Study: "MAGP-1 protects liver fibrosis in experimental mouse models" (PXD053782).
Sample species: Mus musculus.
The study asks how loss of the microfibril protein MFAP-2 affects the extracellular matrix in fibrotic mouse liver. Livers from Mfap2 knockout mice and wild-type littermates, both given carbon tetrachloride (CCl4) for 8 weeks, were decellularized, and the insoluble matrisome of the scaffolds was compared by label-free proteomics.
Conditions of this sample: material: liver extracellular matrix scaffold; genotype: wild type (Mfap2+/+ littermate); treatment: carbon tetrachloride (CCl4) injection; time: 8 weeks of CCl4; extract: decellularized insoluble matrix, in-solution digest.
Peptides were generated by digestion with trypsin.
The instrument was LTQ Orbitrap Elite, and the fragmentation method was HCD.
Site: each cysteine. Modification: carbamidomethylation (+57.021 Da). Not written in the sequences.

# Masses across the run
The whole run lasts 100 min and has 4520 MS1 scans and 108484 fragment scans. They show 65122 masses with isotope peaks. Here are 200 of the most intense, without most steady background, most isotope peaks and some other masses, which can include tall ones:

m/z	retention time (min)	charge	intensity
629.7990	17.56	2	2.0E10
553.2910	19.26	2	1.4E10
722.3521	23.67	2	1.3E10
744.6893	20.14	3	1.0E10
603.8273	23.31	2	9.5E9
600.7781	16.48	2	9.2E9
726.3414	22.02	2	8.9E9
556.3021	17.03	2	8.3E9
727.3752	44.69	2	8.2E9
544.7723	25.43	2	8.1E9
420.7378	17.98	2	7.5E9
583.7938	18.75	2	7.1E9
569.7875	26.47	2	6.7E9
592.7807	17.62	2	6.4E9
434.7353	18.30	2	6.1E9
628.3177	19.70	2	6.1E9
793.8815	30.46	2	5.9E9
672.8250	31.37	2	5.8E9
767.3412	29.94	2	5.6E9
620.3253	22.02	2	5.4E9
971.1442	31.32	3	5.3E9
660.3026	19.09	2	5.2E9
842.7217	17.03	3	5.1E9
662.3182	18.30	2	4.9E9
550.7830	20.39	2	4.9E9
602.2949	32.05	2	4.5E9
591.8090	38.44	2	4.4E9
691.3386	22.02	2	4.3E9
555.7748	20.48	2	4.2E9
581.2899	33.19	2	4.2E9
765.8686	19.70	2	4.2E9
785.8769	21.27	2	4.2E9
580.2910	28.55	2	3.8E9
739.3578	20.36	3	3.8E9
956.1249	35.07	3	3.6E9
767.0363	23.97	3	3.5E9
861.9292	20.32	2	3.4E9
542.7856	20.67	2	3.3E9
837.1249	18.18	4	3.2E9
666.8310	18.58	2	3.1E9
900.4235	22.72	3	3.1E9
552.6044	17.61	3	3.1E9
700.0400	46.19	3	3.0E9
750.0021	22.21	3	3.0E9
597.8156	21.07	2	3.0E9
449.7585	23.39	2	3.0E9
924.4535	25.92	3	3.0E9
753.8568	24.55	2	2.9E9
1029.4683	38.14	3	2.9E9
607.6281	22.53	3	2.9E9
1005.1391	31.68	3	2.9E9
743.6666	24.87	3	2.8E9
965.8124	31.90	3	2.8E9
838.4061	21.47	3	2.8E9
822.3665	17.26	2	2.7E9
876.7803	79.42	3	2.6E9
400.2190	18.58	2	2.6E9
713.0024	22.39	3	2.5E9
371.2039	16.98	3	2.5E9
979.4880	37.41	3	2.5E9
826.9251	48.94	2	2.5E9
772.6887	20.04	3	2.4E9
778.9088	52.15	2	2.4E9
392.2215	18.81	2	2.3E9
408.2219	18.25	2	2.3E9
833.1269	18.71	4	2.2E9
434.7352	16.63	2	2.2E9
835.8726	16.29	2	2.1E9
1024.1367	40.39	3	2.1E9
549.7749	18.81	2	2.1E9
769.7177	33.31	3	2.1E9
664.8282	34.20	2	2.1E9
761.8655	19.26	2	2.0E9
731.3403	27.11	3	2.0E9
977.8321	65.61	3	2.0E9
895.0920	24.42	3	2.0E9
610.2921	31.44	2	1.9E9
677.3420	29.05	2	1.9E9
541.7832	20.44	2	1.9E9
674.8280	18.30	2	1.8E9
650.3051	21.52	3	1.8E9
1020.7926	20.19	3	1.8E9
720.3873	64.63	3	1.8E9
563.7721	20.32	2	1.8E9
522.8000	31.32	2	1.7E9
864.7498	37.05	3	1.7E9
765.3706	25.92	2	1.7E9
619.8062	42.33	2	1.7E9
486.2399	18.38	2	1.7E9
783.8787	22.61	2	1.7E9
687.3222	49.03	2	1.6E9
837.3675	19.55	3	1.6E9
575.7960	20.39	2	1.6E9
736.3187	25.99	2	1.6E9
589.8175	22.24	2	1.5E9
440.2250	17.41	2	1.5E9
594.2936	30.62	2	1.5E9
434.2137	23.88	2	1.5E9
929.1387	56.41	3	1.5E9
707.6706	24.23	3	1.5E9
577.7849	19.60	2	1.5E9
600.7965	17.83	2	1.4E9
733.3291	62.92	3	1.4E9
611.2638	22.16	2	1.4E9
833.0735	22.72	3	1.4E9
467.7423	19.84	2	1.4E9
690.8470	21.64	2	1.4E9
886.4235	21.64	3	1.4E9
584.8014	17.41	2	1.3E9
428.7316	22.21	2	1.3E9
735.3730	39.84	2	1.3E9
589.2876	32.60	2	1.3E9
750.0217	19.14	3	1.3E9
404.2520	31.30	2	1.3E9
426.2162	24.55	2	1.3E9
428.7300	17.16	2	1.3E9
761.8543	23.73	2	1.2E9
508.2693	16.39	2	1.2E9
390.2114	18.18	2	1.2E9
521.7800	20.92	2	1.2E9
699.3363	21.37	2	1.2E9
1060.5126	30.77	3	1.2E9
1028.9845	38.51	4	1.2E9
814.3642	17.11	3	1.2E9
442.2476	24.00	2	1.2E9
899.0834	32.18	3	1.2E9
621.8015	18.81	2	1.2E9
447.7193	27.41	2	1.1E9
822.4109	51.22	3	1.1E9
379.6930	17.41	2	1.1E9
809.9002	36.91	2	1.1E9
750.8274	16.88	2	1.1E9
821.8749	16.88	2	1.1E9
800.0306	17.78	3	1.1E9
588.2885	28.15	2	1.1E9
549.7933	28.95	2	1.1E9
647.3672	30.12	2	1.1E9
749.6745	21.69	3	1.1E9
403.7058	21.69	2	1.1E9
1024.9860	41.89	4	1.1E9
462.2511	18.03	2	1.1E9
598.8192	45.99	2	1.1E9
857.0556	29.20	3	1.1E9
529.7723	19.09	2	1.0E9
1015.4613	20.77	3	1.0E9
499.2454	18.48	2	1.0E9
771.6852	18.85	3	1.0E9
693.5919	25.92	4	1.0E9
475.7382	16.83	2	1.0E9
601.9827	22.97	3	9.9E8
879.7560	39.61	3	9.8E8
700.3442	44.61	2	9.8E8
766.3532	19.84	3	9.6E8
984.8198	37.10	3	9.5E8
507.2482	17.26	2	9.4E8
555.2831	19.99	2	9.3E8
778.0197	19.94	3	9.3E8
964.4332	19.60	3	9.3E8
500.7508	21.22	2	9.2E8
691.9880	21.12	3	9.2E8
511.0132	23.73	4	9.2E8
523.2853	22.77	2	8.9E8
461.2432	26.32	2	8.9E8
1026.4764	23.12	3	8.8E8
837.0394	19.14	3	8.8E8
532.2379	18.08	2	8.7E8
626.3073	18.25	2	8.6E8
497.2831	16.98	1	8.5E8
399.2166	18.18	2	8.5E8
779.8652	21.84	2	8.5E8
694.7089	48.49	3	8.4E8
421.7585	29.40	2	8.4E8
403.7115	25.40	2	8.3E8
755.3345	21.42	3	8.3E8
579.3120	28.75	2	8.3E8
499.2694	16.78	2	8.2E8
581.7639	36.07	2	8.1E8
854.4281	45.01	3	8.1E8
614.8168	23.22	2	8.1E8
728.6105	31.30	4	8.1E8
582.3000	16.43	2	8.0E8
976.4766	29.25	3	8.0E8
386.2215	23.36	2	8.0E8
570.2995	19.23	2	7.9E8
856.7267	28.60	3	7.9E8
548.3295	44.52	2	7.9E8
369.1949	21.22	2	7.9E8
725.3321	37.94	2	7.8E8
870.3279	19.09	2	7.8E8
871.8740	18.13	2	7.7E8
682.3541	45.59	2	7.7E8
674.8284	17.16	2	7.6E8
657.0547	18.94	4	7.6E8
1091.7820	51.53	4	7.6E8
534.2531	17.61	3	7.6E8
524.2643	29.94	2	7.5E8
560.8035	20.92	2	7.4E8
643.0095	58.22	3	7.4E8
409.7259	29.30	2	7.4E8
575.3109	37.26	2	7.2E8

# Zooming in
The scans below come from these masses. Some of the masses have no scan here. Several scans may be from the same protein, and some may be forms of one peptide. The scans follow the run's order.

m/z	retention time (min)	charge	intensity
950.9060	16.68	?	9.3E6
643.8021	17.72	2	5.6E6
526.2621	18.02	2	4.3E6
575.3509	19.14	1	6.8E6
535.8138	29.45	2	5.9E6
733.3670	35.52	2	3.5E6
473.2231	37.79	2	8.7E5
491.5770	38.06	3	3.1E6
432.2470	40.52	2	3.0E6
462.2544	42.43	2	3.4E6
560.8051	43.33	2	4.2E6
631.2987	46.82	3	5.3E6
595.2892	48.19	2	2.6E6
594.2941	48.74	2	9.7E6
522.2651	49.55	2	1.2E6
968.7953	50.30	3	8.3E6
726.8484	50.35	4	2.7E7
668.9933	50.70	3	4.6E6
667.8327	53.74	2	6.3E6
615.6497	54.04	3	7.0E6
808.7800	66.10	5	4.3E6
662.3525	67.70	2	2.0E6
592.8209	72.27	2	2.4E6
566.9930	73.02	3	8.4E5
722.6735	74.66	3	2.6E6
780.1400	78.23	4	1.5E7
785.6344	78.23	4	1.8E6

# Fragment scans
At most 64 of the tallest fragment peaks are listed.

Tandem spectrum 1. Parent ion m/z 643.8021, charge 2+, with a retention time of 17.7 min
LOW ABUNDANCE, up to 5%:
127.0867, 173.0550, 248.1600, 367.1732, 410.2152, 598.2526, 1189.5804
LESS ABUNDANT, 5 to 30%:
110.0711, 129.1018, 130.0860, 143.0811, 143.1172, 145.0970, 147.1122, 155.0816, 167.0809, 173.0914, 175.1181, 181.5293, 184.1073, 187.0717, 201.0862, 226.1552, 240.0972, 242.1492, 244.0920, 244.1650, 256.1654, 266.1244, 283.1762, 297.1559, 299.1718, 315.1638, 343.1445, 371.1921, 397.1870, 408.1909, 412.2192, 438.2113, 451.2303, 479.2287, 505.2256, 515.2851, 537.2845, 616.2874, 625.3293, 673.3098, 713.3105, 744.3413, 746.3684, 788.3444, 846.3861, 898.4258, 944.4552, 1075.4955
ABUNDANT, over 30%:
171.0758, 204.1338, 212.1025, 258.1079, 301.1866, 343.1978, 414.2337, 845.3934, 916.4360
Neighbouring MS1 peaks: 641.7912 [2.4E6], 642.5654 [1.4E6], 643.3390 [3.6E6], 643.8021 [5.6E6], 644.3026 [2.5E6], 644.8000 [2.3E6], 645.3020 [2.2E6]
Rank 1: PNMVTAGHACTK (prob. 99%)
Source protein: Fructose-bisphosphate aldolase B (Aldob, Q91Y97)
Peaks accounted for:
  147.1122 y1 +K
  248.1600 y2 +T
  408.1909 y3 +C
  479.2287 y4 +A
  616.2874 y5 +H
  673.3098 y6 +G
  744.3413 y7 +A
  845.3934 y8 +T
  944.4552 y9 +V
  1075.4955 y10 +M
  212.1025 b2 +PN
  343.1445 b3 +M
  129.1018 y1-H2O
  130.0860 y1-NH3
  184.1073 a2
  266.1244 AGH internal
  367.1732 TAGH internal
  110.0711 imm. H

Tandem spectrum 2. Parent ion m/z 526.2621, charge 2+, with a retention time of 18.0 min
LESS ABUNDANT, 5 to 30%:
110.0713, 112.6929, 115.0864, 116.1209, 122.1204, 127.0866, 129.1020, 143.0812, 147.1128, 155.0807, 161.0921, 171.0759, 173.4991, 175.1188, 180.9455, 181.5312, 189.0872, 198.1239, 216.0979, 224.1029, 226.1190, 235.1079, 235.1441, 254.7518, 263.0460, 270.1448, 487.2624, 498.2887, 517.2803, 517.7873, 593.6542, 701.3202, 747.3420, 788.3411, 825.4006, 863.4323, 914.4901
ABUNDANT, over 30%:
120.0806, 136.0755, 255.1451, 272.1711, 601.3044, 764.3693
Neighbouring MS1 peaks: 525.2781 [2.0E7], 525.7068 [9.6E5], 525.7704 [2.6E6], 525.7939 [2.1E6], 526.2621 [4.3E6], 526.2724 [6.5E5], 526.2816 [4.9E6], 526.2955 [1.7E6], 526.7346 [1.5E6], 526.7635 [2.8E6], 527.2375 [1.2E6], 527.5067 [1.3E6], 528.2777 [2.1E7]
Rank 1: TSVYNSQPR (prob. 99%)
Source protein: Interferon-induced very large GTPase 1 (Gvin1, Q80SU7)
Peaks accounted for:
  175.1188 y1 +R
  272.1711 y2 +P
  487.2624 y4 +SQ
  601.3044 y5 +N
  764.3693 y6 +Y
  863.4323 y7 +V
  189.0872 b2 +TS
  255.1451 y2-NH3
  747.3420 y6-NH3
  171.0759 b2-H2O
  270.1448 b3-H2O
  161.0921 a2
  198.1239 QP-CO internal
  216.0979 SQ internal
  226.1190 QP internal
  136.0755 imm. Y

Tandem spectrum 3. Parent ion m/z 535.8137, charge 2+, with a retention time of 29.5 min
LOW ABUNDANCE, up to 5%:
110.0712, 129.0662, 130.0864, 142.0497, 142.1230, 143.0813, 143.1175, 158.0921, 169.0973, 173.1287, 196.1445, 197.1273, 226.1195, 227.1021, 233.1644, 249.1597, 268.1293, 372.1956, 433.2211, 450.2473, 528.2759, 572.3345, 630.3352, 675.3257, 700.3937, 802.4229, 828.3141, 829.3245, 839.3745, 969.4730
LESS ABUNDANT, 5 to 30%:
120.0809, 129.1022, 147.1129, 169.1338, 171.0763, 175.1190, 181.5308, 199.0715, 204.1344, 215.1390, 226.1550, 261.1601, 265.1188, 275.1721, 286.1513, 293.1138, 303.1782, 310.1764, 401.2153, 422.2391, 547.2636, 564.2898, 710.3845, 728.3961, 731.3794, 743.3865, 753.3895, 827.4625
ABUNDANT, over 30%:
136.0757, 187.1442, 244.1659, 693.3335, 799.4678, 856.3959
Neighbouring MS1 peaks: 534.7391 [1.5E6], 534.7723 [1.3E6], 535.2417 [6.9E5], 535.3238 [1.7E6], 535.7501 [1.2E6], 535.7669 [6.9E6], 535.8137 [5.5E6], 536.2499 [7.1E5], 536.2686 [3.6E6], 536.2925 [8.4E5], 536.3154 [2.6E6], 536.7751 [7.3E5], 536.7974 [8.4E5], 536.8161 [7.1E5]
Rank 1: REELLSVPK (prob. 90%)
Source protein: Interferon-induced very large GTPase 1 (Gvin1, Q80SU7)
Peaks accounted for:
  147.1129 y1 +K
  244.1659 y2 +P
  286.1513 b2 +RE
  528.2759 b4 +EL
  728.3961 b6 +LS
  827.4625 b7 +V
  129.1022 y1-H2O
  130.0864 y1-NH3
  226.1550 y2-H2O
  710.3845 b6-H2O
  799.4678 a7
Likely interfering peptide: TLYENFQR [z=2] - y1 175.1190, b2 215.1390, y2 303.1782, y3 450.2473, y4 564.2898, y5 693.3335, y6 856.3959, y7 969.4730

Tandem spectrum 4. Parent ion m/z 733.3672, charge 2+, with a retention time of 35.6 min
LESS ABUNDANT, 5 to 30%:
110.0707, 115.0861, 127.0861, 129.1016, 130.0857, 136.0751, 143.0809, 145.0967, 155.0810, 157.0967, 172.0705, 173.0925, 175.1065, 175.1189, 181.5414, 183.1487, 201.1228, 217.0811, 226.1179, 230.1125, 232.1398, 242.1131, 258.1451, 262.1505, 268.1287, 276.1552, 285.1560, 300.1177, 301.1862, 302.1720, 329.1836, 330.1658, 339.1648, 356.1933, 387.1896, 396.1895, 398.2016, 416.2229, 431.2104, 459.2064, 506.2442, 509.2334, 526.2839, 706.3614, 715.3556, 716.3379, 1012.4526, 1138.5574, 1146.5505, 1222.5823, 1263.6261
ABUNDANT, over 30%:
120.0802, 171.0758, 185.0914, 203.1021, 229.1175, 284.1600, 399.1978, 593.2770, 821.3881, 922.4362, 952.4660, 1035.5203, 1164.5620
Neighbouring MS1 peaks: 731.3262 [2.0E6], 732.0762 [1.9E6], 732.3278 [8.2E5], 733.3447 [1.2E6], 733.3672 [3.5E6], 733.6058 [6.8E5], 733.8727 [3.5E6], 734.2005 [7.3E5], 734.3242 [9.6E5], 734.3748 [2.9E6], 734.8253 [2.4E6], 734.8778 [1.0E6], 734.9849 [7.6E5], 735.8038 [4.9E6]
Rank 1: TTVEITDISTEEK (prob. 99%)
Source protein: Interferon-induced very large GTPase 1 (Gvin1, Q80SU7)
Peaks accounted for:
  276.1552 y2 +EK
  506.2442 y4 +TE
  593.2770 y5 +S
  706.3614 y6 +I
  821.3881 y7 +D
  922.4362 y8 +T
  1035.5203 y9 +I
  1164.5620 y10 +E
  1263.6261 y11 +V
  203.1021 b2 +TT
  302.1720 b3 +V
  431.2104 b4 +E
  129.1016 y1-H2O
  130.0857 y1-NH3
  258.1451 y2-H2O
  387.1896 y3-H2O
  1146.5505 y10-H2O
  185.0914 b2-H2O
  284.1600 b3-H2O
  526.2839 b5-H2O
  175.1065 a2
  201.1228 TV internal
  217.0811 TD internal
  229.1175 VE internal
  330.1658 TVE internal
  459.2064 EITD internal

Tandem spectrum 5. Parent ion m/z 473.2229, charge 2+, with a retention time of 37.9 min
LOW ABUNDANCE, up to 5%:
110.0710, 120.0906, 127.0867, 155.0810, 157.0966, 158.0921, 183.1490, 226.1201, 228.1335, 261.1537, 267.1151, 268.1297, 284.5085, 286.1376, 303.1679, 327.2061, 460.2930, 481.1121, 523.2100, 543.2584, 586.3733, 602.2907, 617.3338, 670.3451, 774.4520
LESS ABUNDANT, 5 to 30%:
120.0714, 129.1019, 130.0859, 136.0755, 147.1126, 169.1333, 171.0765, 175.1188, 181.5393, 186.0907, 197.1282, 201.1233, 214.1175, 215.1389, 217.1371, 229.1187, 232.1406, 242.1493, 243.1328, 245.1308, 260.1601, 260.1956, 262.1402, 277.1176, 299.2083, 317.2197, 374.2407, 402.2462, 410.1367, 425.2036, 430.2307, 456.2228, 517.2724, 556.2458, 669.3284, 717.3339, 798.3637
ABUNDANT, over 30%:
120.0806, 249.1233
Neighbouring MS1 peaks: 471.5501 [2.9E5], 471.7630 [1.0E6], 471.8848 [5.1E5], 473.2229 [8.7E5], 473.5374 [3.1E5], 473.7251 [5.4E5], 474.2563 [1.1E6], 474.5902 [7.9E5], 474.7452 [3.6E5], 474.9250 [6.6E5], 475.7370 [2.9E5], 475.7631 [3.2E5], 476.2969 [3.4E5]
Rank 1: FEIMYDK (prob. 99%)
Source protein: Interferon-induced very large GTPase 1 (Gvin1, Q80SU7)
Peaks accounted for:
  147.1126 y1 +K
  262.1402 y2 +D
  425.2036 y3 +Y
  556.2458 y4 +M
  669.3284 y5 +I
  798.3637 y6 +E
  277.1176 b2 +FE
  129.1019 y1-H2O
  130.0859 y1-NH3
  249.1233 a2
  215.1389 EI-CO internal
  217.1371 IM-CO internal
  243.1328 EI internal
  245.1308 IM internal
  410.1367 MYD internal
  120.0806 imm. F
  136.0755 imm. Y

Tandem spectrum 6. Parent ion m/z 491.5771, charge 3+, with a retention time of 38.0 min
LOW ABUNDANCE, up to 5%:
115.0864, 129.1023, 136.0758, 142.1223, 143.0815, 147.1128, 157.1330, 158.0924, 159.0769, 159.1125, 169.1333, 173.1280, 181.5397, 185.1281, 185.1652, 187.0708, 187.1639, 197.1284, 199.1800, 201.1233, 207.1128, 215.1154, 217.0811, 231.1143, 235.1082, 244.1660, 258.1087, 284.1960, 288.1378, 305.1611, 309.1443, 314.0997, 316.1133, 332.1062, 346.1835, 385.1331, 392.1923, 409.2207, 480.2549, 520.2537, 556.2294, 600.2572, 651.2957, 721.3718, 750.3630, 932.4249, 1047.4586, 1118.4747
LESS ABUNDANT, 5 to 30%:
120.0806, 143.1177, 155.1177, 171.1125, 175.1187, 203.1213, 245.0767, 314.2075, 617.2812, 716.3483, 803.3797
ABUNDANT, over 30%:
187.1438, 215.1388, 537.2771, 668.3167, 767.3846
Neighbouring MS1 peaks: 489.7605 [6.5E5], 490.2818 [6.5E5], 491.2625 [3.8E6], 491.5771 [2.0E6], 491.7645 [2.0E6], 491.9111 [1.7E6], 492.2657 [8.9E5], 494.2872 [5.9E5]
Rank 1: GILAADESVGT(-h2o)MGNR (prob. 80%)
Source protein: Fructose-bisphosphate aldolase B (Aldob, Q91Y97), if the peptide is right
Peaks accounted for:
  175.1187 y1 +R
  346.1835 y3 +GN
  617.2812 y6 +GT(-h2o)M
  309.1443 y6^2
  716.3483 y7 +V
  803.3797 y8 +S
  932.4249 y9 +E
  1047.4586 y10 +D
  171.1125 b2 +GI
  284.1960 b3 +L
  158.0924 y1-NH3
  600.2572 y6-NH3
  143.1177 a2
  258.1087 AAD internal
  314.0997 DES-H2O internal
  316.1133 ADE internal
  332.1062 DES internal

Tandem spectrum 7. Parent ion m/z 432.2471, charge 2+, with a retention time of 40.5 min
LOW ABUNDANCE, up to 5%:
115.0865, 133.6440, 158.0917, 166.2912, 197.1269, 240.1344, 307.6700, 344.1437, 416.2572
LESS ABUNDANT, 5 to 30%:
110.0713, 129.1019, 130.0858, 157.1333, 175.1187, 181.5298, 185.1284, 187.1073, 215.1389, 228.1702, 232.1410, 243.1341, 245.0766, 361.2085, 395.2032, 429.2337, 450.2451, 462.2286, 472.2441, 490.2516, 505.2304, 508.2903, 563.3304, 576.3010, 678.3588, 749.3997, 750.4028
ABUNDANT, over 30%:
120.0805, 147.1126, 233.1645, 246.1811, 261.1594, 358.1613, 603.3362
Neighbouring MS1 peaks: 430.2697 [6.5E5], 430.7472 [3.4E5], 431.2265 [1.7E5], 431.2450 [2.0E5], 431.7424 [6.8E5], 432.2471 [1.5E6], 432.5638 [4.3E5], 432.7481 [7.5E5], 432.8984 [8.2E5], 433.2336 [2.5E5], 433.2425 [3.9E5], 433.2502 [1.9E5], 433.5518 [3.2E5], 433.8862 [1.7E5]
Rank 1: LFIEDVK (prob. 99%)
Source protein: Interferon-induced very large GTPase 1 (Gvin1, Q80SU7)
Peaks accounted for:
  147.1126 y1 +K
  246.1811 y2 +V
  361.2085 y3 +D
  490.2516 y4 +E
  603.3362 y5 +I
  750.4028 y6 +F
  261.1594 b2 +LF
  129.1019 y1-H2O
  130.0858 y1-NH3
  228.1702 y2-H2O
  472.2441 y4-H2O
  233.1645 a2
  215.1389 IE-CO internal
  243.1341 IE internal
  245.0766 ED internal
  344.1437 EDV internal
  358.1613 IED internal
  505.2304 FIED internal
  120.0805 imm. F

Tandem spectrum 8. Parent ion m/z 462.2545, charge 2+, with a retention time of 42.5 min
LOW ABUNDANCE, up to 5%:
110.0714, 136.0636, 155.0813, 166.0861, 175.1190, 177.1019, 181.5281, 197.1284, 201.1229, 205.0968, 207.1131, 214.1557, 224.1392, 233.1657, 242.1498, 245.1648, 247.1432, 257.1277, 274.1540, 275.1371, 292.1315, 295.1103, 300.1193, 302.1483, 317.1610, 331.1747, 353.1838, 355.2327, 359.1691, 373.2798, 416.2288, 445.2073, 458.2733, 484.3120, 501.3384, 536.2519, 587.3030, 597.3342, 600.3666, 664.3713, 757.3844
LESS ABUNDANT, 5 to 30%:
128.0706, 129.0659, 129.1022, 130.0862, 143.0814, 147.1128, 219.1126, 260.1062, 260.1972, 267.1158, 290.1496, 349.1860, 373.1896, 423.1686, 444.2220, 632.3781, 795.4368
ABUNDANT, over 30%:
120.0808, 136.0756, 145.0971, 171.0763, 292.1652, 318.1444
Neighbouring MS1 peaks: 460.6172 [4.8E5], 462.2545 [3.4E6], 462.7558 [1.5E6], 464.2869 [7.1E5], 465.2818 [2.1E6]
Rank 1: GAYMQLLK (prob. 99%)
Source protein: Interferon-induced very large GTPase 1 (Gvin1, Q80SU7)
Peaks accounted for:
  147.1128 y1 +K
  260.1972 y2 +L
  373.2798 y3 +L
  501.3384 y4 +Q
  632.3781 y5 +M
  795.4368 y6 +Y
  129.0659 b2 +GA
  292.1315 b3 +Y
  423.1686 b4 +M
  129.1022 y1-H2O
  130.0862 y1-NH3
  484.3120 y4-NH3
  136.0756 imm. Y

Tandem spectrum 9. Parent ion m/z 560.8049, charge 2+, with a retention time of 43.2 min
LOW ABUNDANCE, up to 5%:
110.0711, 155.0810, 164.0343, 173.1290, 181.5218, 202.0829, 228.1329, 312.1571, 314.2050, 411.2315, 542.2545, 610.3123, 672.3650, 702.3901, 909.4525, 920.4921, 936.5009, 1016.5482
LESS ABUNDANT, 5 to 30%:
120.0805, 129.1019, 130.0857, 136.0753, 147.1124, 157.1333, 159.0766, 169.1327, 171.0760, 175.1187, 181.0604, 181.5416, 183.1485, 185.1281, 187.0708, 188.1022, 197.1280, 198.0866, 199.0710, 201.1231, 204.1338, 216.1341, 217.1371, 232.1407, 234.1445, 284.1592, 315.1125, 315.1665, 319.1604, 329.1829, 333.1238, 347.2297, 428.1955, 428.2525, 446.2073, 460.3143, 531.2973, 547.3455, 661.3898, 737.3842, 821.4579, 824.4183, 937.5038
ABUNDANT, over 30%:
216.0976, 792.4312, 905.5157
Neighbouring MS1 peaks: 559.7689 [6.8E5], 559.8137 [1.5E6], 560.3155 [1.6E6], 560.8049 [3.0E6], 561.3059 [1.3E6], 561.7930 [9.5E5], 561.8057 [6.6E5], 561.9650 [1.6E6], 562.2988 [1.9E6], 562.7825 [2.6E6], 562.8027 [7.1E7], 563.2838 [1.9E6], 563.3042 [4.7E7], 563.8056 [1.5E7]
Rank 1: SQIMNSLLSK (prob. 99%)
Source protein: Interferon-induced very large GTPase 1 (Gvin1, Q80SU7)
Peaks accounted for:
  147.1124 y1 +K
  234.1445 y2 +S
  347.2297 y3 +L
  460.3143 y4 +L
  547.3455 y5 +S
  661.3898 y6 +N
  792.4312 y7 +M
  905.5157 y8 +I
  216.0976 b2 +SQ
  329.1829 b3 +I
  129.1019 y1-H2O
  130.0857 y1-NH3
  216.1341 y2-H2O
  1016.5482 y9-NH3
  198.0866 b2-H2O
  199.0710 b2-NH3
  312.1571 b3-NH3
  188.1022 a2
  173.1290 SL-CO internal
  201.1231 SL internal
  202.0829 NS internal
  315.1125 MNS-H2O internal
  315.1665 NSL internal
  333.1238 MNS internal
  428.2525 NSLL internal
  446.2073 IMNS internal

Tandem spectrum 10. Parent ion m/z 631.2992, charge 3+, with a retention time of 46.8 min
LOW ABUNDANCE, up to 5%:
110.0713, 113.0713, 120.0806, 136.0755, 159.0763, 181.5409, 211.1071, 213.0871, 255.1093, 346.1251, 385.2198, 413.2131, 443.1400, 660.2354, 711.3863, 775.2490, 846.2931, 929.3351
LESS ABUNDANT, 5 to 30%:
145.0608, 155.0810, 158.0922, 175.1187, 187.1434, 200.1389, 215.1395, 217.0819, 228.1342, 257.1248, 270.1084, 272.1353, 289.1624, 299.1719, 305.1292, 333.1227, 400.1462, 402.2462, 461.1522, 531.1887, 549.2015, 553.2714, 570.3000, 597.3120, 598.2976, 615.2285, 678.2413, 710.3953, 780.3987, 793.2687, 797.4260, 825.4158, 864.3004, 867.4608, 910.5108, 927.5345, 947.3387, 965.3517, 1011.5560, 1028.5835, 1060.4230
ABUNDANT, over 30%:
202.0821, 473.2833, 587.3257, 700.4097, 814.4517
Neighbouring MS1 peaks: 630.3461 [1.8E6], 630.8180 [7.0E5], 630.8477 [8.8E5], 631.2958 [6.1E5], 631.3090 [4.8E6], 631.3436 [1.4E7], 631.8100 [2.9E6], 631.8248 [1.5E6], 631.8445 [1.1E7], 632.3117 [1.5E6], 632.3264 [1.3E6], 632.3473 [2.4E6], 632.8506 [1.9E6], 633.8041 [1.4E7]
Rank 1: SGGMSEEDATLNLNAINR (prob. 99%)
Source protein: Fructose-bisphosphate aldolase B (Aldob, Q91Y97)
Peaks accounted for:
  175.1187 y1 +R
  289.1624 y2 +N
  402.2462 y3 +I
  473.2833 y4 +A
  587.3257 y5 +N
  700.4097 y6 +L
  814.4517 y7 +N
  927.5345 y8 +L
  1028.5835 y9 +T
  145.0608 b2 +SG
  202.0821 b3 +G
  333.1227 b4 +M
  549.2015 b6 +SE
  678.2413 b7 +E
  793.2687 b8 +D
  864.3004 b9 +A
  965.3517 b10 +T
  158.0922 y1-NH3
  272.1353 y2-NH3
  385.2198 y3-NH3
  570.3000 y5-NH3
  797.4260 y7-NH3
  910.5108 y8-NH3
  1011.5560 y9-NH3
  531.1887 b6-H2O
  660.2354 b7-H2O
  775.2490 b8-H2O
  846.2931 b9-H2O
  947.3387 b10-H2O
  1060.4230 b11-H2O
  305.1292 a4
  187.1434 TL-CO internal
  200.1389 LN-CO internal
  215.1395 TL internal
  217.0819 SE internal
  228.1342 LN internal
  299.1719 LNA internal
  346.1251 SEE internal
  413.2131 NLNA internal
  461.1522 SEED internal

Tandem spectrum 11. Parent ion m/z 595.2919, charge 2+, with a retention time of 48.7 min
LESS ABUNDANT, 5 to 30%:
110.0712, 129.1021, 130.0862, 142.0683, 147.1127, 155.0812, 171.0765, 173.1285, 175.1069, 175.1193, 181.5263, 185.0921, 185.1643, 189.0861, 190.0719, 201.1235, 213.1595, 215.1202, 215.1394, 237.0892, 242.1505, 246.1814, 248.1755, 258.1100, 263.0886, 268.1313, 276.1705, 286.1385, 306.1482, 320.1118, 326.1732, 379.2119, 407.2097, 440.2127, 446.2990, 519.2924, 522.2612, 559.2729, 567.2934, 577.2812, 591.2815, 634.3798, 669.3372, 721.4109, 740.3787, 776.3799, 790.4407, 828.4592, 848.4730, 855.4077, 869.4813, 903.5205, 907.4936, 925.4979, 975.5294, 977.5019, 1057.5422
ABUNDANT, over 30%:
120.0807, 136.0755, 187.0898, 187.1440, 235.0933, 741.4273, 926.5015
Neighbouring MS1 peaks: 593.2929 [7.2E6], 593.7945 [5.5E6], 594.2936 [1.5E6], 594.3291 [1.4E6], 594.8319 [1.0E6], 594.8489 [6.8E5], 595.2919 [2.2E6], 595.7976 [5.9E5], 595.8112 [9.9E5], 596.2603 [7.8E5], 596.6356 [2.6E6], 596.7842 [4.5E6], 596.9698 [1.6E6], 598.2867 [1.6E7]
Rank 1: MMGFSSTSLVK at M+2 (prob. 90%)
Source protein: Interferon-induced very large GTPase 1 (Gvin1, Q80SU7)
Peaks accounted for:
  147.1127 y1 +K
  246.1814 y2 +V
  446.2990 y4 +SL
  634.3798 y6 +ST
  721.4109 y7 +S
  925.4979 y9 +GF
  263.0886 b2 +MM
  320.1118 b3 +G
  129.1021 y1-H2O
  130.0862 y1-NH3
  907.4936 y9-H2O
  235.0933 a2
  120.0807 imm. F
  926.5015 y9 iso1

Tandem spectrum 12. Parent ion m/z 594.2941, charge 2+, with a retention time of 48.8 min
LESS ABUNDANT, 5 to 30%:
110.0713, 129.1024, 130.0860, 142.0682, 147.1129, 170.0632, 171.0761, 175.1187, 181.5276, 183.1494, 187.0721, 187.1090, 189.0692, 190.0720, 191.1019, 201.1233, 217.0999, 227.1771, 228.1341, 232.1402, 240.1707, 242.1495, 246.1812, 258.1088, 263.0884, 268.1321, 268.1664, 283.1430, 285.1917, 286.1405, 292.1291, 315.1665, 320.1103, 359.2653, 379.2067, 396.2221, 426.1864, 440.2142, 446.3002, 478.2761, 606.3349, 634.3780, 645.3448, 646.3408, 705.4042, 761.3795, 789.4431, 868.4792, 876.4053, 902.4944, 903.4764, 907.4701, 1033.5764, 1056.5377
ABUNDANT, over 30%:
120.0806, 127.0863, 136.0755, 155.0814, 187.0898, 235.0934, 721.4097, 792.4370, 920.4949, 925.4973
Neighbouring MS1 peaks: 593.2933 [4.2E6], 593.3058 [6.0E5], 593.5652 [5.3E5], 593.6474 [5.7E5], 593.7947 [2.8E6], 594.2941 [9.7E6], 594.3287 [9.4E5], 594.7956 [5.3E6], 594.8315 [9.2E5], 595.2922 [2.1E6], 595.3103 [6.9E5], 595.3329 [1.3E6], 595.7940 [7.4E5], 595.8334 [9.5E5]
Rank 1: MMGFSSTSLVK (prob. 99%)
Source protein: Interferon-induced very large GTPase 1 (Gvin1, Q80SU7)
Peaks accounted for:
  147.1129 y1 +K
  246.1812 y2 +V
  359.2653 y3 +L
  446.3002 y4 +S
  634.3780 y6 +ST
  721.4097 y7 +S
  868.4792 y8 +F
  925.4973 y9 +G
  1056.5377 y10 +M
  263.0884 b2 +MM
  320.1103 b3 +G
  129.1024 y1-H2O
  130.0860 y1-NH3
  235.0934 a2
  292.1291 GFS internal
  120.0806 imm. F
Likely interfering peptide: GPLQSVQVFGR [z=2] - b2 155.0814, y1 175.1187, y2 232.1402, b3 268.1664, y3 379.2067, b4 396.2221, y4 478.2761, y5 606.3349, y6 705.4042, y7 792.4370, y8 920.4949, y9 1033.5764

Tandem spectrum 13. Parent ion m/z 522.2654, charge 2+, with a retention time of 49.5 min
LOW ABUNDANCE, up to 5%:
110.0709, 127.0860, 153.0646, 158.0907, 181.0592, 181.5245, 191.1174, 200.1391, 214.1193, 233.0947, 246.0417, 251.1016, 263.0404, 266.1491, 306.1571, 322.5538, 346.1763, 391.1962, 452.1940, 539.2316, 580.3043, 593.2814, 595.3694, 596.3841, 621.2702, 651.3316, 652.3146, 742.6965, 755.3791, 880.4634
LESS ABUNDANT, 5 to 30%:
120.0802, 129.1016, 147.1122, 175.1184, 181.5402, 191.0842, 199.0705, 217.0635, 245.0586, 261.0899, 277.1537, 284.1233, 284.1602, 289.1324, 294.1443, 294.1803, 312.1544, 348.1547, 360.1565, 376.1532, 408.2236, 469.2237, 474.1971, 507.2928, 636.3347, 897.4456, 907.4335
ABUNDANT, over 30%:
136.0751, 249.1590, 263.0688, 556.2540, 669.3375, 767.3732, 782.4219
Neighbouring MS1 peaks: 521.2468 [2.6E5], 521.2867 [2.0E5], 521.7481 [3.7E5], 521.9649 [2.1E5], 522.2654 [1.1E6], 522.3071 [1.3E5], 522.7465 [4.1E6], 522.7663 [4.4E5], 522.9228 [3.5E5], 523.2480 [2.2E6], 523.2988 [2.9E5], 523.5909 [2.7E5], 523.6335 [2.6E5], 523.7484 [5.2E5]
Rank 1: YLMEVNFK (prob. 99%)
Source protein: Interferon-induced very large GTPase 1 (Gvin1, Q80SU7)
Peaks accounted for:
  147.1122 y1 +K
  294.1803 y2 +F
  408.2236 y3 +N
  507.2928 y4 +V
  636.3347 y5 +E
  767.3732 y6 +M
  880.4634 y7 +L
  277.1537 b2 +YL
  129.1016 y1-H2O
  391.1962 y3-NH3
  249.1590 a2
  360.1565 MEV internal
  474.1971 MEVN internal
  120.0802 imm. F
  136.0751 imm. Y
Likely interfering peptide: M(ox)DILSYMR [z=2] - y1 175.1184, b2 263.0688, y2 306.1571, b3 376.1532, y3 469.2237, y4 556.2540, y5 669.3375, y6 782.4219, y7 897.4456

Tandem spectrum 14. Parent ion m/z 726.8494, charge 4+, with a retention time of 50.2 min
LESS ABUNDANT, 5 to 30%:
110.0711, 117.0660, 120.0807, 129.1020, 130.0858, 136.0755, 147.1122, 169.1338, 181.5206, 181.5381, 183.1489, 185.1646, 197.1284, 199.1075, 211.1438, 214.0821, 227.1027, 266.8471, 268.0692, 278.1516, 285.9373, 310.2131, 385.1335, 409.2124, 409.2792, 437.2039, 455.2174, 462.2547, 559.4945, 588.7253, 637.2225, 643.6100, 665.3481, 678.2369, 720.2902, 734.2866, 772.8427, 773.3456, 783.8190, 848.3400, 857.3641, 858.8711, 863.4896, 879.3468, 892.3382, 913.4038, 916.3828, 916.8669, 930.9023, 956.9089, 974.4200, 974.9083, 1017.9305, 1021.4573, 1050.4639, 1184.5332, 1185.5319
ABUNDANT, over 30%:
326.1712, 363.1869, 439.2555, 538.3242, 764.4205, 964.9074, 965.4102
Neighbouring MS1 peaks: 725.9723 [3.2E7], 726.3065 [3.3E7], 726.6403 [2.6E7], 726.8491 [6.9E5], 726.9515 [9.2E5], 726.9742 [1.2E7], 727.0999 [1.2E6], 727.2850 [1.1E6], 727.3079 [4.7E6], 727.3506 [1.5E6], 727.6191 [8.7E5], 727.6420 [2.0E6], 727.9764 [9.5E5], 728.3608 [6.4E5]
Rank 1: VPIVEPEVLPDGDHDLEHCQYVSEK (prob. 99%)
Source protein: Fructose-bisphosphate aldolase B (Aldob, Q91Y97)
Peaks accounted for:
  147.1122 y1 +K
  363.1869 y3 +SE
  462.2547 y4 +V
  913.4038 y7 +CQY
  1050.4639 y8 +H
  772.8427 y12^2
  858.8711 y14^2 +GD
  916.3828 y15^2 +D
  964.9074 y16^2 +P
  643.6100 y16^3
  1021.4573 y17^2 +L
  197.1284 b2 +VP
  310.2131 b3 +I
  409.2792 b4 +V
  538.3242 b5 +E
  764.4205 b7 +PE
  863.4896 b8 +V
  129.1020 y1-H2O
  130.0858 y1-NH3
  169.1338 a2
  326.1712 VEP internal
  385.1335 PDGD internal
  439.2555 PIVE internal
  637.2225 PDGDHD internal
  665.3481 PIVEPE internal
  110.0711 imm. H
  136.0755 imm. Y
  773.3456 y12^2 iso1
  965.4102 y16^2 iso1

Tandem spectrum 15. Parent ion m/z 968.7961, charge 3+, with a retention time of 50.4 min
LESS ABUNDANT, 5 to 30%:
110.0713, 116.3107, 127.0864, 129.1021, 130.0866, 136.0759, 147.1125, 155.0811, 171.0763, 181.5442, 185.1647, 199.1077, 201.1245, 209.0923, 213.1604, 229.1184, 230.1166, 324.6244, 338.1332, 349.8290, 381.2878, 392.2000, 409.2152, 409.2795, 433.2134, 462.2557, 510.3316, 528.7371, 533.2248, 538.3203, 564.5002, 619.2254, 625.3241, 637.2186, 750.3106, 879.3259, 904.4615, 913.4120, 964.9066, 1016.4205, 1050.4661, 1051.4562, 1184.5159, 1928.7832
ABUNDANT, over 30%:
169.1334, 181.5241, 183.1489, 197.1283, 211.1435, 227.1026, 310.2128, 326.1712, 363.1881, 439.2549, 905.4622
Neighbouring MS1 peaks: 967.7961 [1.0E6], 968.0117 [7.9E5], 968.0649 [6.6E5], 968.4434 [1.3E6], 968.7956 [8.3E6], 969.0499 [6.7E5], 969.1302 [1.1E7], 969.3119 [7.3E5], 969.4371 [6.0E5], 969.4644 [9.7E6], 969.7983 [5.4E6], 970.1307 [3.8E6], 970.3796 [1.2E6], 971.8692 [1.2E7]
The same neutral mass as scan 14, in a different charge state and at about the same time. Shared peaks include that scan's b4, b5, y1, y3, y4, y7, y8 and y16^2.
Rank 1: VPIVEPEVLPDGDHDLEHCQYVSEK (prob. 90%)
Source protein: Fructose-bisphosphate aldolase B (Aldob, Q91Y97)
Peaks accounted for:
  147.1125 y1 +K
  363.1881 y3 +SE
  462.2557 y4 +V
  625.3241 y5 +Y
  913.4120 y7 +CQ
  1050.4661 y8 +H
  1928.7832 y16
  964.9066 y16^2
  197.1283 b2 +VP
  310.2128 b3 +I
  409.2795 b4 +V
  538.3203 b5 +E
  129.1021 y1-H2O
  130.0866 y1-NH3
  169.1334 a2
  381.2878 a4
  510.3316 a5
  326.1712 VEP internal
  439.2549 PIVE internal
  637.2186 PDGDHD internal
  110.0713 imm. H
  136.0759 imm. Y

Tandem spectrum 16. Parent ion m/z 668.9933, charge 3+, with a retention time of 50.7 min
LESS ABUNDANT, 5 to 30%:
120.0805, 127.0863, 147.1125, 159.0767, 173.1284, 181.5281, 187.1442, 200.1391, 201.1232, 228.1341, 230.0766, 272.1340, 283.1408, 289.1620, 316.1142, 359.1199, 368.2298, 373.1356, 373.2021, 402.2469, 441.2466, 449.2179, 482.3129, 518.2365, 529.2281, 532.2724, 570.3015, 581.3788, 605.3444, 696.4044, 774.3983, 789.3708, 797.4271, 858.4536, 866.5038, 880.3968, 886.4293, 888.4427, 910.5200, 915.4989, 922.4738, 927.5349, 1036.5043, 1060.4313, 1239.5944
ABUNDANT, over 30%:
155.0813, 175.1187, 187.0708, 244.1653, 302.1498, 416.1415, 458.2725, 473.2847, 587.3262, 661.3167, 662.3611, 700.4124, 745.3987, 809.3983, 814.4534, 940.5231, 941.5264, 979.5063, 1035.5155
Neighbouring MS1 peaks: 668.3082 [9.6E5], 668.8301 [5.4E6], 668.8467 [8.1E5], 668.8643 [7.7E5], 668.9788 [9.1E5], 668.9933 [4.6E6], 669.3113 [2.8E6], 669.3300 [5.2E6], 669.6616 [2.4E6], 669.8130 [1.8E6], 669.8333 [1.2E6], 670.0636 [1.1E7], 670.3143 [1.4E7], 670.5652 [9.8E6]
Relative to scan 10, this peptide measures about 113.08 Da heavier. The peaks in common include that scan's y1, y2, y3, y4, y5, y6, y7 and y8.
Rank 1: LSGGMSEEDATLNLNAINR (prob. 99%)
Source protein: Fructose-bisphosphate aldolase B (Aldob, Q91Y97)
Peaks accounted for:
  175.1187 y1 +R
  289.1620 y2 +N
  402.2469 y3 +I
  473.2847 y4 +A
  587.3262 y5 +N
  700.4124 y6 +L
  814.4534 y7 +N
  927.5349 y8 +L
  201.1232 b2 +LS
  272.1340 y2-NH3
  570.3015 y5-NH3
  797.4271 y7-NH3
  910.5200 y8-NH3
  1060.4313 b11-H2O
  173.1284 a2
  316.1142 EDA internal

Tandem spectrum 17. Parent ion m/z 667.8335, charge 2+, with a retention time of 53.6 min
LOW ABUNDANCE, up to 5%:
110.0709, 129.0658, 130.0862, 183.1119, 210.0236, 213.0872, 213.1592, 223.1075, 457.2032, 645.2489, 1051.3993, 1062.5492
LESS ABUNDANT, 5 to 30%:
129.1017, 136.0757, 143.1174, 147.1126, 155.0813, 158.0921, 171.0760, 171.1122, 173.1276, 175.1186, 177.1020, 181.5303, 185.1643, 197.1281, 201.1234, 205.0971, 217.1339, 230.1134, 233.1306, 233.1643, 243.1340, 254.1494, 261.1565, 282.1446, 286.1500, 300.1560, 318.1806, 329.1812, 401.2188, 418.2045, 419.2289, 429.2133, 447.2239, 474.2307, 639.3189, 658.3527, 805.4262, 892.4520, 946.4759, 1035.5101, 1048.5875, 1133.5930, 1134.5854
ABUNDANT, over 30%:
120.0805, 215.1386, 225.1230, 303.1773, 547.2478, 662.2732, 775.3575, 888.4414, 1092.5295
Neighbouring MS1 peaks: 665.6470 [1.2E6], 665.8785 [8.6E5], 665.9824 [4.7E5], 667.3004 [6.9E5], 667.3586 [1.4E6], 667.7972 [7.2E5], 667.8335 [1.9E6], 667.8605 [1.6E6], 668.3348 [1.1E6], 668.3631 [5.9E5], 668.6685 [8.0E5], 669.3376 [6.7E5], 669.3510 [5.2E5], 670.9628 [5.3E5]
Rank 1: ELGFIIDEDQR (prob. 99%)
Source protein: Interferon-induced very large GTPase 1 (Gvin1, Q80SU7)
Peaks accounted for:
  175.1186 y1 +R
  303.1773 y2 +Q
  418.2045 y3 +D
  547.2478 y4 +E
  662.2732 y5 +D
  775.3575 y6 +I
  888.4414 y7 +I
  1035.5101 y8 +F
  1092.5295 y9 +G
  243.1340 b2 +EL
  300.1560 b3 +G
  447.2239 b4 +F
  158.0921 y1-NH3
  286.1500 y2-NH3
  645.2489 y5-NH3
  225.1230 b2-H2O
  282.1446 b3-H2O
  429.2133 b4-H2O
  215.1386 a2
  419.2289 a4
  143.1174 LG-CO internal
  171.1122 LG internal
  177.1020 GF-CO internal
  205.0971 GF internal
  318.1806 LGF internal
  120.0805 imm. F

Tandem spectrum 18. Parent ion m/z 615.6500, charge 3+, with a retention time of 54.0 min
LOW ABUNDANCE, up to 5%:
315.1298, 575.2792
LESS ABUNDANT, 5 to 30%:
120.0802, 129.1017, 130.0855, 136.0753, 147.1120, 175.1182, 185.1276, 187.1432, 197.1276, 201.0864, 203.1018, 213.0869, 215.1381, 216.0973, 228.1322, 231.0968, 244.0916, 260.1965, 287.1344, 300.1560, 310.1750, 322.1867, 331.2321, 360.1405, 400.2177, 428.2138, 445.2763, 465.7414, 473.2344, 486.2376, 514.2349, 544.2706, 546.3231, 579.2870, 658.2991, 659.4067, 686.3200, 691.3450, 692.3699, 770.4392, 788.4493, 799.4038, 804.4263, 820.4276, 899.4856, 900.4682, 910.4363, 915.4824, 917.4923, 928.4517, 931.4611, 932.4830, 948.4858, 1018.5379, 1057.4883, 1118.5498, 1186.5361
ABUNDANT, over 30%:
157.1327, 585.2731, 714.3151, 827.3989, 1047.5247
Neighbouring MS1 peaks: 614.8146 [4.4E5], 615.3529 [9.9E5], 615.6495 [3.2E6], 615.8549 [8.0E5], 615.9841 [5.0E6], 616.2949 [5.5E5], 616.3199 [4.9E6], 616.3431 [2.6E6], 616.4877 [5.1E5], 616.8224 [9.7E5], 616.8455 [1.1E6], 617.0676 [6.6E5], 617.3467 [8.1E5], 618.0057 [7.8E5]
Rank 1: NRNEAELTEELTNAIK (prob. 99%)
Source protein: Interferon-induced very large GTPase 1 (Gvin1, Q80SU7)
Peaks accounted for:
  147.1120 y1 +K
  260.1965 y2 +I
  331.2321 y3 +A
  445.2763 y4 +N
  546.3231 y5 +T
  659.4067 y6 +L
  788.4493 y7 +E
  917.4923 y8 +E
  1018.5379 y9 +T
  514.2349 b4
  585.2731 b5 +A
  714.3151 b6 +E
  827.3989 b7 +L
  928.4517 b8 +T
  1057.4883 b9 +E
  1186.5361 b10 +E
  129.1017 y1-H2O
  130.0855 y1-NH3
  770.4392 y7-H2O
  899.4856 y8-H2O
  900.4682 y8-NH3
  910.4363 b8-H2O
  486.2376 a4
  686.3200 a6
  799.4038 a7
  187.1432 LT-CO internal
  197.1276 LT-H2O internal
  201.0864 EA internal
  203.1018 TE-CO internal
  213.0869 TE-H2O internal
  215.1381 LT internal
  216.0973 TN internal
  231.0968 TE internal
  244.0916 NE internal
  287.1344 TNA internal
  315.1298 NEA internal
  360.1405 TEE internal
  400.2177 LTNA internal
Likely interfering peptide: ALVQQLEQFR [z=2] - y1 175.1182, b2 185.1276, y2 322.1867, y4 579.2870, y5 692.3699, y6 820.4276, y7 948.4858

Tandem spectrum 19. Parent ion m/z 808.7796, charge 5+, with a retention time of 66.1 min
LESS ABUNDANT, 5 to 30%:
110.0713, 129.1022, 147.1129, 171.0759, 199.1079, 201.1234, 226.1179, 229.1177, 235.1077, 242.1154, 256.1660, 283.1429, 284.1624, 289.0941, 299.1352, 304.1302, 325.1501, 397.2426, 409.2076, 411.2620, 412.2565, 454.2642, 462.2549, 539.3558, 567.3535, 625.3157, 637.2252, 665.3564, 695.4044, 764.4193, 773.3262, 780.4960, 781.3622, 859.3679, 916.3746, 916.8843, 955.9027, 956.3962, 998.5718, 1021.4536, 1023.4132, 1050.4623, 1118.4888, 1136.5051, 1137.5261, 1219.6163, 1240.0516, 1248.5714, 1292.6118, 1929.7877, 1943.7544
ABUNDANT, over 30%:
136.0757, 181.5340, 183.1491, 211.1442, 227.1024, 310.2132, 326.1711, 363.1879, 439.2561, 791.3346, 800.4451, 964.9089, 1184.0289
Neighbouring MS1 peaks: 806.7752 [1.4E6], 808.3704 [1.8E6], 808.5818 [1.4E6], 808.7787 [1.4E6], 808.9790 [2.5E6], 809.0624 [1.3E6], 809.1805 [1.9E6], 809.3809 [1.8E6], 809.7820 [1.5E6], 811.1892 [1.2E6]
Compared with scan 14, this peptide measures about 1135.49 Da heavier. Recurring here: scan 14's y1, y3, y4, y8, y15^2, y16^2 and y17^2.
Rank 1: YASICQQN(deam)GLVPIVEPEVLPDGDHDLEHCQYVSEK (prob. 80%); alternatively YASICQ(deam)QNGLVPIVEPEVLPDGDHDLEHCQYVSEK (prob. 5%)
Source protein: Fructose-bisphosphate aldolase B (Aldob, Q91Y97)
Fragments explained for the leading candidate:
  147.1129 y1 +K
  363.1879 y3 +SE
  462.2549 y4 +V
  625.3157 y5 +Y
  1050.4623 y8 +HCQ
  1292.6118 y10 +LE
  916.3746 y15^2
  964.9089 y16^2 +P
  1021.4536 y17^2 +L
  1184.0289 y20^2 +PEV
  1248.5714 y21^2 +E
  235.1077 b2 +YA
  1023.4132 b9
  1136.5051 b10 +L
  129.1022 y1-H2O
  955.9027 y16-H2O^2
  956.3962 y16-NH3^2
  1240.0516 y21-NH3^2
  304.1302 b3-H2O
  1118.4888 b10-H2O
  310.2132 LVP internal
  326.1711 VEP internal
  439.2561 PIVE internal
  637.2252 PDGDHD internal
  110.0713 imm. H
  136.0757 imm. Y
  916.8843 y15^2 iso1

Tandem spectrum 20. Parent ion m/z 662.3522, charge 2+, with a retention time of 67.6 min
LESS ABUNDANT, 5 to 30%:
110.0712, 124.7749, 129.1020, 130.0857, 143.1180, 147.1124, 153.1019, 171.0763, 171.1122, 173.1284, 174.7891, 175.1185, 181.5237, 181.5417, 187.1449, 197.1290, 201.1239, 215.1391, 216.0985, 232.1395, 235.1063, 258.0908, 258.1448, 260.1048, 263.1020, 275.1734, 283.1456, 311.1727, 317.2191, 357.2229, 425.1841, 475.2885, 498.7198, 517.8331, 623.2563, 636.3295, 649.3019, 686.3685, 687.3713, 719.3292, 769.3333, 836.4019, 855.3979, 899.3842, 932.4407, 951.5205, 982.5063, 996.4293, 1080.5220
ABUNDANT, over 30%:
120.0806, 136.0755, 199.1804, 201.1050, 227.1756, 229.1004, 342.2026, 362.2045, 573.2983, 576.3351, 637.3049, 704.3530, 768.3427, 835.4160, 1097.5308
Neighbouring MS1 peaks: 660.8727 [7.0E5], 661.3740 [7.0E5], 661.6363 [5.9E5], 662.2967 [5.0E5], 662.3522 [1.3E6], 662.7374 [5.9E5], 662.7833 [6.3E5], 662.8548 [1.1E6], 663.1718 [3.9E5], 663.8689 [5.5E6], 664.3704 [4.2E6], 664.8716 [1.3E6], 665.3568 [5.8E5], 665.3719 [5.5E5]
Rank 1: LLDFMQTLSQK (prob. 99%)
Source protein: Interferon-induced very large GTPase 1 (Gvin1, Q80SU7)
Peaks accounted for:
  147.1124 y1 +K
  275.1734 y2 +Q
  362.2045 y3 +S
  475.2885 y4 +L
  576.3351 y5 +T
  982.5063 y8 +FMQ
  1097.5308 y9 +D
  227.1756 b2 +LL
  342.2026 b3 +D
  129.1020 y1-H2O
  130.0857 y1-NH3
  258.1448 y2-NH3
  687.3713 y6-NH3
  199.1804 a2
  120.0806 imm. F

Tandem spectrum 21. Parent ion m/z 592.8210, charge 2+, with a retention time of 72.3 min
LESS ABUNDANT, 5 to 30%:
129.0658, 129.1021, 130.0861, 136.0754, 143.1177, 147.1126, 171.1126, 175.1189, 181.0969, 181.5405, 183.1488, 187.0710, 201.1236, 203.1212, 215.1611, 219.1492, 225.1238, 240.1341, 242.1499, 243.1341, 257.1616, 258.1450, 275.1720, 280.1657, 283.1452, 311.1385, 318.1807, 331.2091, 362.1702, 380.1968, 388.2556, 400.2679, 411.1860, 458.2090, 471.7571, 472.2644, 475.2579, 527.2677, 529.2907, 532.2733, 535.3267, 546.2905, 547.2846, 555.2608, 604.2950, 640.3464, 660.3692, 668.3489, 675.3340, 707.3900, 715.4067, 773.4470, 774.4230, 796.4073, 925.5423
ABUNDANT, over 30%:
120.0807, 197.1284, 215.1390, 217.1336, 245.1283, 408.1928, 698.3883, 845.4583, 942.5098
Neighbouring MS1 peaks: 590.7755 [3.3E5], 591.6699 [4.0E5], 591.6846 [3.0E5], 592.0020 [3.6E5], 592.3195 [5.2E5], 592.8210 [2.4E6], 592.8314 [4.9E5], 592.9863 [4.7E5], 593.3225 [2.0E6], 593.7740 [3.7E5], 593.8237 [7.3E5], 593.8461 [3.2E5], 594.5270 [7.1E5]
Rank 1: ELPFYFLQK (prob. 99%)
Source protein: Interferon-induced very large GTPase 1 (Gvin1, Q80SU7)
Peaks accounted for:
  147.1126 y1 +K
  275.1720 y2 +Q
  388.2556 y3 +L
  535.3267 y4 +F
  698.3883 y5 +Y
  845.4583 y6 +F
  942.5098 y7 +P
  471.7571 y7^2
  243.1341 b2 +EL
  129.1021 y1-H2O
  130.0861 y1-NH3
  257.1616 y2-H2O
  258.1450 y2-NH3
  225.1238 b2-H2O
  215.1390 a2
  408.1928 PFY internal
  458.2090 FYF internal
  555.2608 PFYF internal
  668.3489 PFYFL internal
  796.4073 PFYFLQ internal
  120.0807 imm. F
  136.0754 imm. Y

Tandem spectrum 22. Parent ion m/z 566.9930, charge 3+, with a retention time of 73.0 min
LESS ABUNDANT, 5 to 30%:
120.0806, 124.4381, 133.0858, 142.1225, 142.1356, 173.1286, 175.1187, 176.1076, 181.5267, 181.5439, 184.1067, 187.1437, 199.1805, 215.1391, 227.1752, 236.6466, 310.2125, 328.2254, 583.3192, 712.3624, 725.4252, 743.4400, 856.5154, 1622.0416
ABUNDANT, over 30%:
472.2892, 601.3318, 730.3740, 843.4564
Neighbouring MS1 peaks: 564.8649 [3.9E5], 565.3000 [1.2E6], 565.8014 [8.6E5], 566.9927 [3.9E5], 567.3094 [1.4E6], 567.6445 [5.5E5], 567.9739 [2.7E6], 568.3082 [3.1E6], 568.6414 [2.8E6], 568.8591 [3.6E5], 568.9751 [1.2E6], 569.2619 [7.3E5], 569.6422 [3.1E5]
Rank 1: ILTLTSNLLEEPLSR (prob. 99%)
Source protein: Interferon-induced very large GTPase 1 (Gvin1, Q80SU7)
Peaks accounted for:
  175.1187 y1 +R
  472.2892 y4 +PLS
  236.6466 y4^2
  601.3318 y5 +E
  730.3740 y6 +E
  843.4564 y7 +L
  227.1752 b2 +IL
  328.2254 b3 +T
  743.4400 b7
  856.5154 b8 +L
  583.3192 y5-H2O
  712.3624 y6-H2O
  310.2125 b3-H2O
  725.4252 b7-H2O
  199.1805 a2
  187.1437 LT-CO internal
  215.1391 LT internal

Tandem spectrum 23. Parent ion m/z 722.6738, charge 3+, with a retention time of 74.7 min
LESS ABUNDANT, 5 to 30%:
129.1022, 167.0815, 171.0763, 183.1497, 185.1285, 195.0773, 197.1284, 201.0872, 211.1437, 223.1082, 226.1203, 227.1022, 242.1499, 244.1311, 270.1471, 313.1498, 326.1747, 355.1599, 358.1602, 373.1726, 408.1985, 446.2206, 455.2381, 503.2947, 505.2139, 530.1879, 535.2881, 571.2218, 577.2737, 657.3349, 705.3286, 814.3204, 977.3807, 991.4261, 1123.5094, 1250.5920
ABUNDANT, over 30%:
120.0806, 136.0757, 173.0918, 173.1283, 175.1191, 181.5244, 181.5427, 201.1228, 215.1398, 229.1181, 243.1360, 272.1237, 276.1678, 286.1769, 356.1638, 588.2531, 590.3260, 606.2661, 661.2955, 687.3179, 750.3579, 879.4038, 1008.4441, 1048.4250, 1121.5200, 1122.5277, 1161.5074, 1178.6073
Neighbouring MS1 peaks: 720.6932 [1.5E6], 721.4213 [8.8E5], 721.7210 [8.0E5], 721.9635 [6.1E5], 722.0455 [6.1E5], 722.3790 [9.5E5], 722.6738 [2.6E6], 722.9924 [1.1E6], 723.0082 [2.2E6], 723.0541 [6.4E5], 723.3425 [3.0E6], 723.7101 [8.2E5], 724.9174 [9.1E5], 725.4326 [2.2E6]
Rank 1: LDEMTALAAELEECSNITR (prob. 99%)
Source protein: Interferon-induced very large GTPase 1 (Gvin1, Q80SU7)
Peaks accounted for:
  175.1191 y1 +R
  276.1678 y2 +T
  503.2947 y4 +NI
  590.3260 y5 +S
  750.3579 y6 +C
  879.4038 y7 +E
  1008.4441 y8 +E
  1121.5200 y9 +L
  229.1181 b2 +LD
  358.1602 b3 +E
  661.2955 b6 +MTA
  991.4261 y8-NH3
  201.1228 a2
  272.1237 AAE internal
  286.1769 TAL internal

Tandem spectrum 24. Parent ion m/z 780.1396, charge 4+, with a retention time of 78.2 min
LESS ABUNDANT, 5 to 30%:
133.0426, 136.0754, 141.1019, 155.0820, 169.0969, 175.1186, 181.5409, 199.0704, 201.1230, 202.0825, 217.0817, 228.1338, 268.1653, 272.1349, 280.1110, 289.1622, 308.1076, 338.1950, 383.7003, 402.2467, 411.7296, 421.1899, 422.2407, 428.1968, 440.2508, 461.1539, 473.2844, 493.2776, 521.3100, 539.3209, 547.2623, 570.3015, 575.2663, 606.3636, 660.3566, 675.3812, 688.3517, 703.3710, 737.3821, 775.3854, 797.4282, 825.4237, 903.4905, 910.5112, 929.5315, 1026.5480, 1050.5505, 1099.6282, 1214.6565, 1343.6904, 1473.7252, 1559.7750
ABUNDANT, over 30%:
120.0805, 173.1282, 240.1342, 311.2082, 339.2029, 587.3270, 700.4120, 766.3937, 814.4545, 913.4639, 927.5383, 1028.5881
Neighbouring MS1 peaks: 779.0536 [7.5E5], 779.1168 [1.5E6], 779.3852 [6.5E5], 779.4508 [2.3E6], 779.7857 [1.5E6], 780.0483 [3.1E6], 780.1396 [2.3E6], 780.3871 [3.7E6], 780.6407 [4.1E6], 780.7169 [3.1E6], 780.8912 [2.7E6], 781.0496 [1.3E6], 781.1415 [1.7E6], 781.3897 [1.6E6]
Against scan 16, this peptide measures about 1112.57 Da heavier. Shared peaks include that scan's y1, y2, y3, y4, y5, y6, y7 and y8.
Rank 1: TVPAAVPGICFLSGGMSEEDATLNLNAINR (prob. 99%)
Source protein: Fructose-bisphosphate aldolase B (Aldob, Q91Y97)
Peaks accounted for:
  175.1186 y1 +R
  289.1622 y2 +N
  402.2467 y3 +I
  473.2844 y4 +A
  587.3270 y5 +N
  700.4120 y6 +L
  814.4545 y7 +N
  927.5383 y8 +L
  1028.5881 y9 +T
  1099.6282 y10 +A
  1214.6565 y11 +D
  1343.6904 y12 +E
  1559.7750 y14 +SE
  201.1230 b2 +TV
  440.2508 b5 +PAA
  539.3209 b6 +V
  272.1349 y2-NH3
  570.3015 y5-NH3
  797.4282 y7-NH3
  910.5112 y8-NH3
  422.2407 b5-H2O
  521.3100 b6-H2O
  675.3812 b8-H2O
  173.1282 a2
  141.1019 PA-CO internal
  155.0820 PG internal
  169.0969 PA internal
  199.0704 SE-H2O internal
  202.0825 SGG internal
  217.0817 SE internal
  228.1338 LN internal
  240.1342 PAA internal
  268.1653 VPA internal
  280.1110 CF-CO internal
  308.1076 CF internal
  339.2029 VPAA internal
  421.1899 ICF internal
  428.1968 PGIC internal
  461.1539 SEED internal
  493.2776 PAAVPG internal
  575.2663 PGICF internal
  688.3517 PGICFL internal
  120.0805 imm. F
  133.0426 imm. C(cam)

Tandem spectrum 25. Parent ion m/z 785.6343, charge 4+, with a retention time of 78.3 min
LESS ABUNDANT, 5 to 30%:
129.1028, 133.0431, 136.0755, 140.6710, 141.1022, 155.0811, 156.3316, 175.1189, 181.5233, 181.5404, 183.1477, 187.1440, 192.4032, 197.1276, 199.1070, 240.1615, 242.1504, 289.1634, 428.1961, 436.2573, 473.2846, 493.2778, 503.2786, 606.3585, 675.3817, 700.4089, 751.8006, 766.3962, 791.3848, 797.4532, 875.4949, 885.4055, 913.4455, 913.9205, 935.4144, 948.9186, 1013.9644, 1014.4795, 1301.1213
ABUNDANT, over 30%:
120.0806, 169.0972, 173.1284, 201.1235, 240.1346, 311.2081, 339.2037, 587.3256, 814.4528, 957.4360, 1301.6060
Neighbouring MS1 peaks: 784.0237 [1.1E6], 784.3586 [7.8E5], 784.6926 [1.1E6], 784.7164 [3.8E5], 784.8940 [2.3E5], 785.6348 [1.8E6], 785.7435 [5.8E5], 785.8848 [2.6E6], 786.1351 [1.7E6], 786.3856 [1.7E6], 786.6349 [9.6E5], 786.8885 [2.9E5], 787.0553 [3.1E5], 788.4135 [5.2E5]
Rank 1: TVPAAVPGICFLSGGMSEEDATLNLNAINR with a sodium ion in place of a proton (+21.982 Da); the site is not settled (prob. 40%)
Source protein: Fructose-bisphosphate aldolase B (Aldob, Q91Y97), if the peptide is right
Peaks accounted for:
  175.1189 y1 +R
  289.1634 y2 +N
  473.2846 y4 +AI
  587.3256 y5 +N
  700.4089 y6 +L
  814.4528 y7 +N
  791.3848 y14^2
  885.4055 y16^2 +GM
  913.9205 y17^2 +G
  957.4360 y18^2 +S
  1013.9644 y19^2 +L
  1301.1213 y24^2
  201.1235 b2 +TV
  948.9186 y18-NH3^2
  675.3817 b8-H2O
  173.1284 a2
  141.1022 PA-CO internal
  155.0811 PG internal
  169.0972 PA internal
  197.1276 VP internal
  240.1346 PAA internal
  242.1504 AAV internal
  339.2037 VPAA internal
  428.1961 PGIC internal
  436.2573 PAAVP internal
  493.2778 PAAVPG internal
  120.0806 imm. F
  133.0431 imm. C(cam)

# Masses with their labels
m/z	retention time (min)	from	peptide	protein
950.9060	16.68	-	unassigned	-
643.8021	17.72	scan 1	PNMVTAGHACTK	Aldob
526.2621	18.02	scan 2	TSVYNSQPR	Gvin1
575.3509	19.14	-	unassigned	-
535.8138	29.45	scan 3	REELLSVPK	Gvin1
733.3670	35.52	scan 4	TTVEITDISTEEK	Gvin1
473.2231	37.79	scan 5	FEIMYDK	Gvin1
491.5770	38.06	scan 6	GILAADESVGT(-h2o)MGNR (uncertain)	Aldob, if the peptide is right
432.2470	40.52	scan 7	LFIEDVK	Gvin1
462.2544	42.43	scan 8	GAYMQLLK	Gvin1
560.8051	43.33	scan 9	SQIMNSLLSK	Gvin1
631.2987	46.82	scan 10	SGGMSEEDATLNLNAINR	Aldob
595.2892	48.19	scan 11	MMGFSSTSLVK at M+2	Gvin1
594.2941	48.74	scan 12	MMGFSSTSLVK	Gvin1
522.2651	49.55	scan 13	YLMEVNFK	Gvin1
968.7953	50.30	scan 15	VPIVEPEVLPDGDHDLEHCQYVSEK	Aldob
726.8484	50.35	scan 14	VPIVEPEVLPDGDHDLEHCQYVSEK	Aldob
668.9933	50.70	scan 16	LSGGMSEEDATLNLNAINR	Aldob
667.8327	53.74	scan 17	ELGFIIDEDQR	Gvin1
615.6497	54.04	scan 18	NRNEAELTEELTNAIK	Gvin1
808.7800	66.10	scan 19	YASICQQN(deam)GLVPIVEPEVLPDGDHDLEHCQYVSEK (uncertain)	Aldob
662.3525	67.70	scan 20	LLDFMQTLSQK	Gvin1
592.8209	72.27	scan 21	ELPFYFLQK	Gvin1
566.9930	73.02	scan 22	ILTLTSNLLEEPLSR	Gvin1
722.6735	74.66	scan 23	LDEMTALAAELEECSNITR	Gvin1
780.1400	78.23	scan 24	TVPAAVPGICFLSGGMSEEDATLNLNAINR	Aldob
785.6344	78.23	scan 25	TVPAAVPGICFLSGGMSEEDATLNLNAINR + a sodium ion in place of a proton (+21.982 Da) (site open) (only a guess)	Aldob, if the peptide is right

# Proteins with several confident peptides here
- Scans 1, 10, 14, 15, 16, 19 and 24: 6 peptides of Fructose-bisphosphate aldolase B (Aldob, Q91Y97). These scans cover residues 174-208, 231-242 and 260-289 of its 364 residues. Scans 6 and 25 may belong here too.
- Scans 2, 3, 4, 5, 7, 8, 9, 11, 12, 13, 17, 18, 20, 21, 22 and 23: 15 peptides of Interferon-induced very large GTPase 1 (Gvin1, Q80SU7). These scans cover residues 207-215, 248-258, 527-533, 547-557, 652-659, 761-773, 893-901, 905-913, 1072-1081, 1203-1218, 1239-1249, 1523-1530, 1641-1659, 1784-1798 and 1948-1954 of its 2427 residues.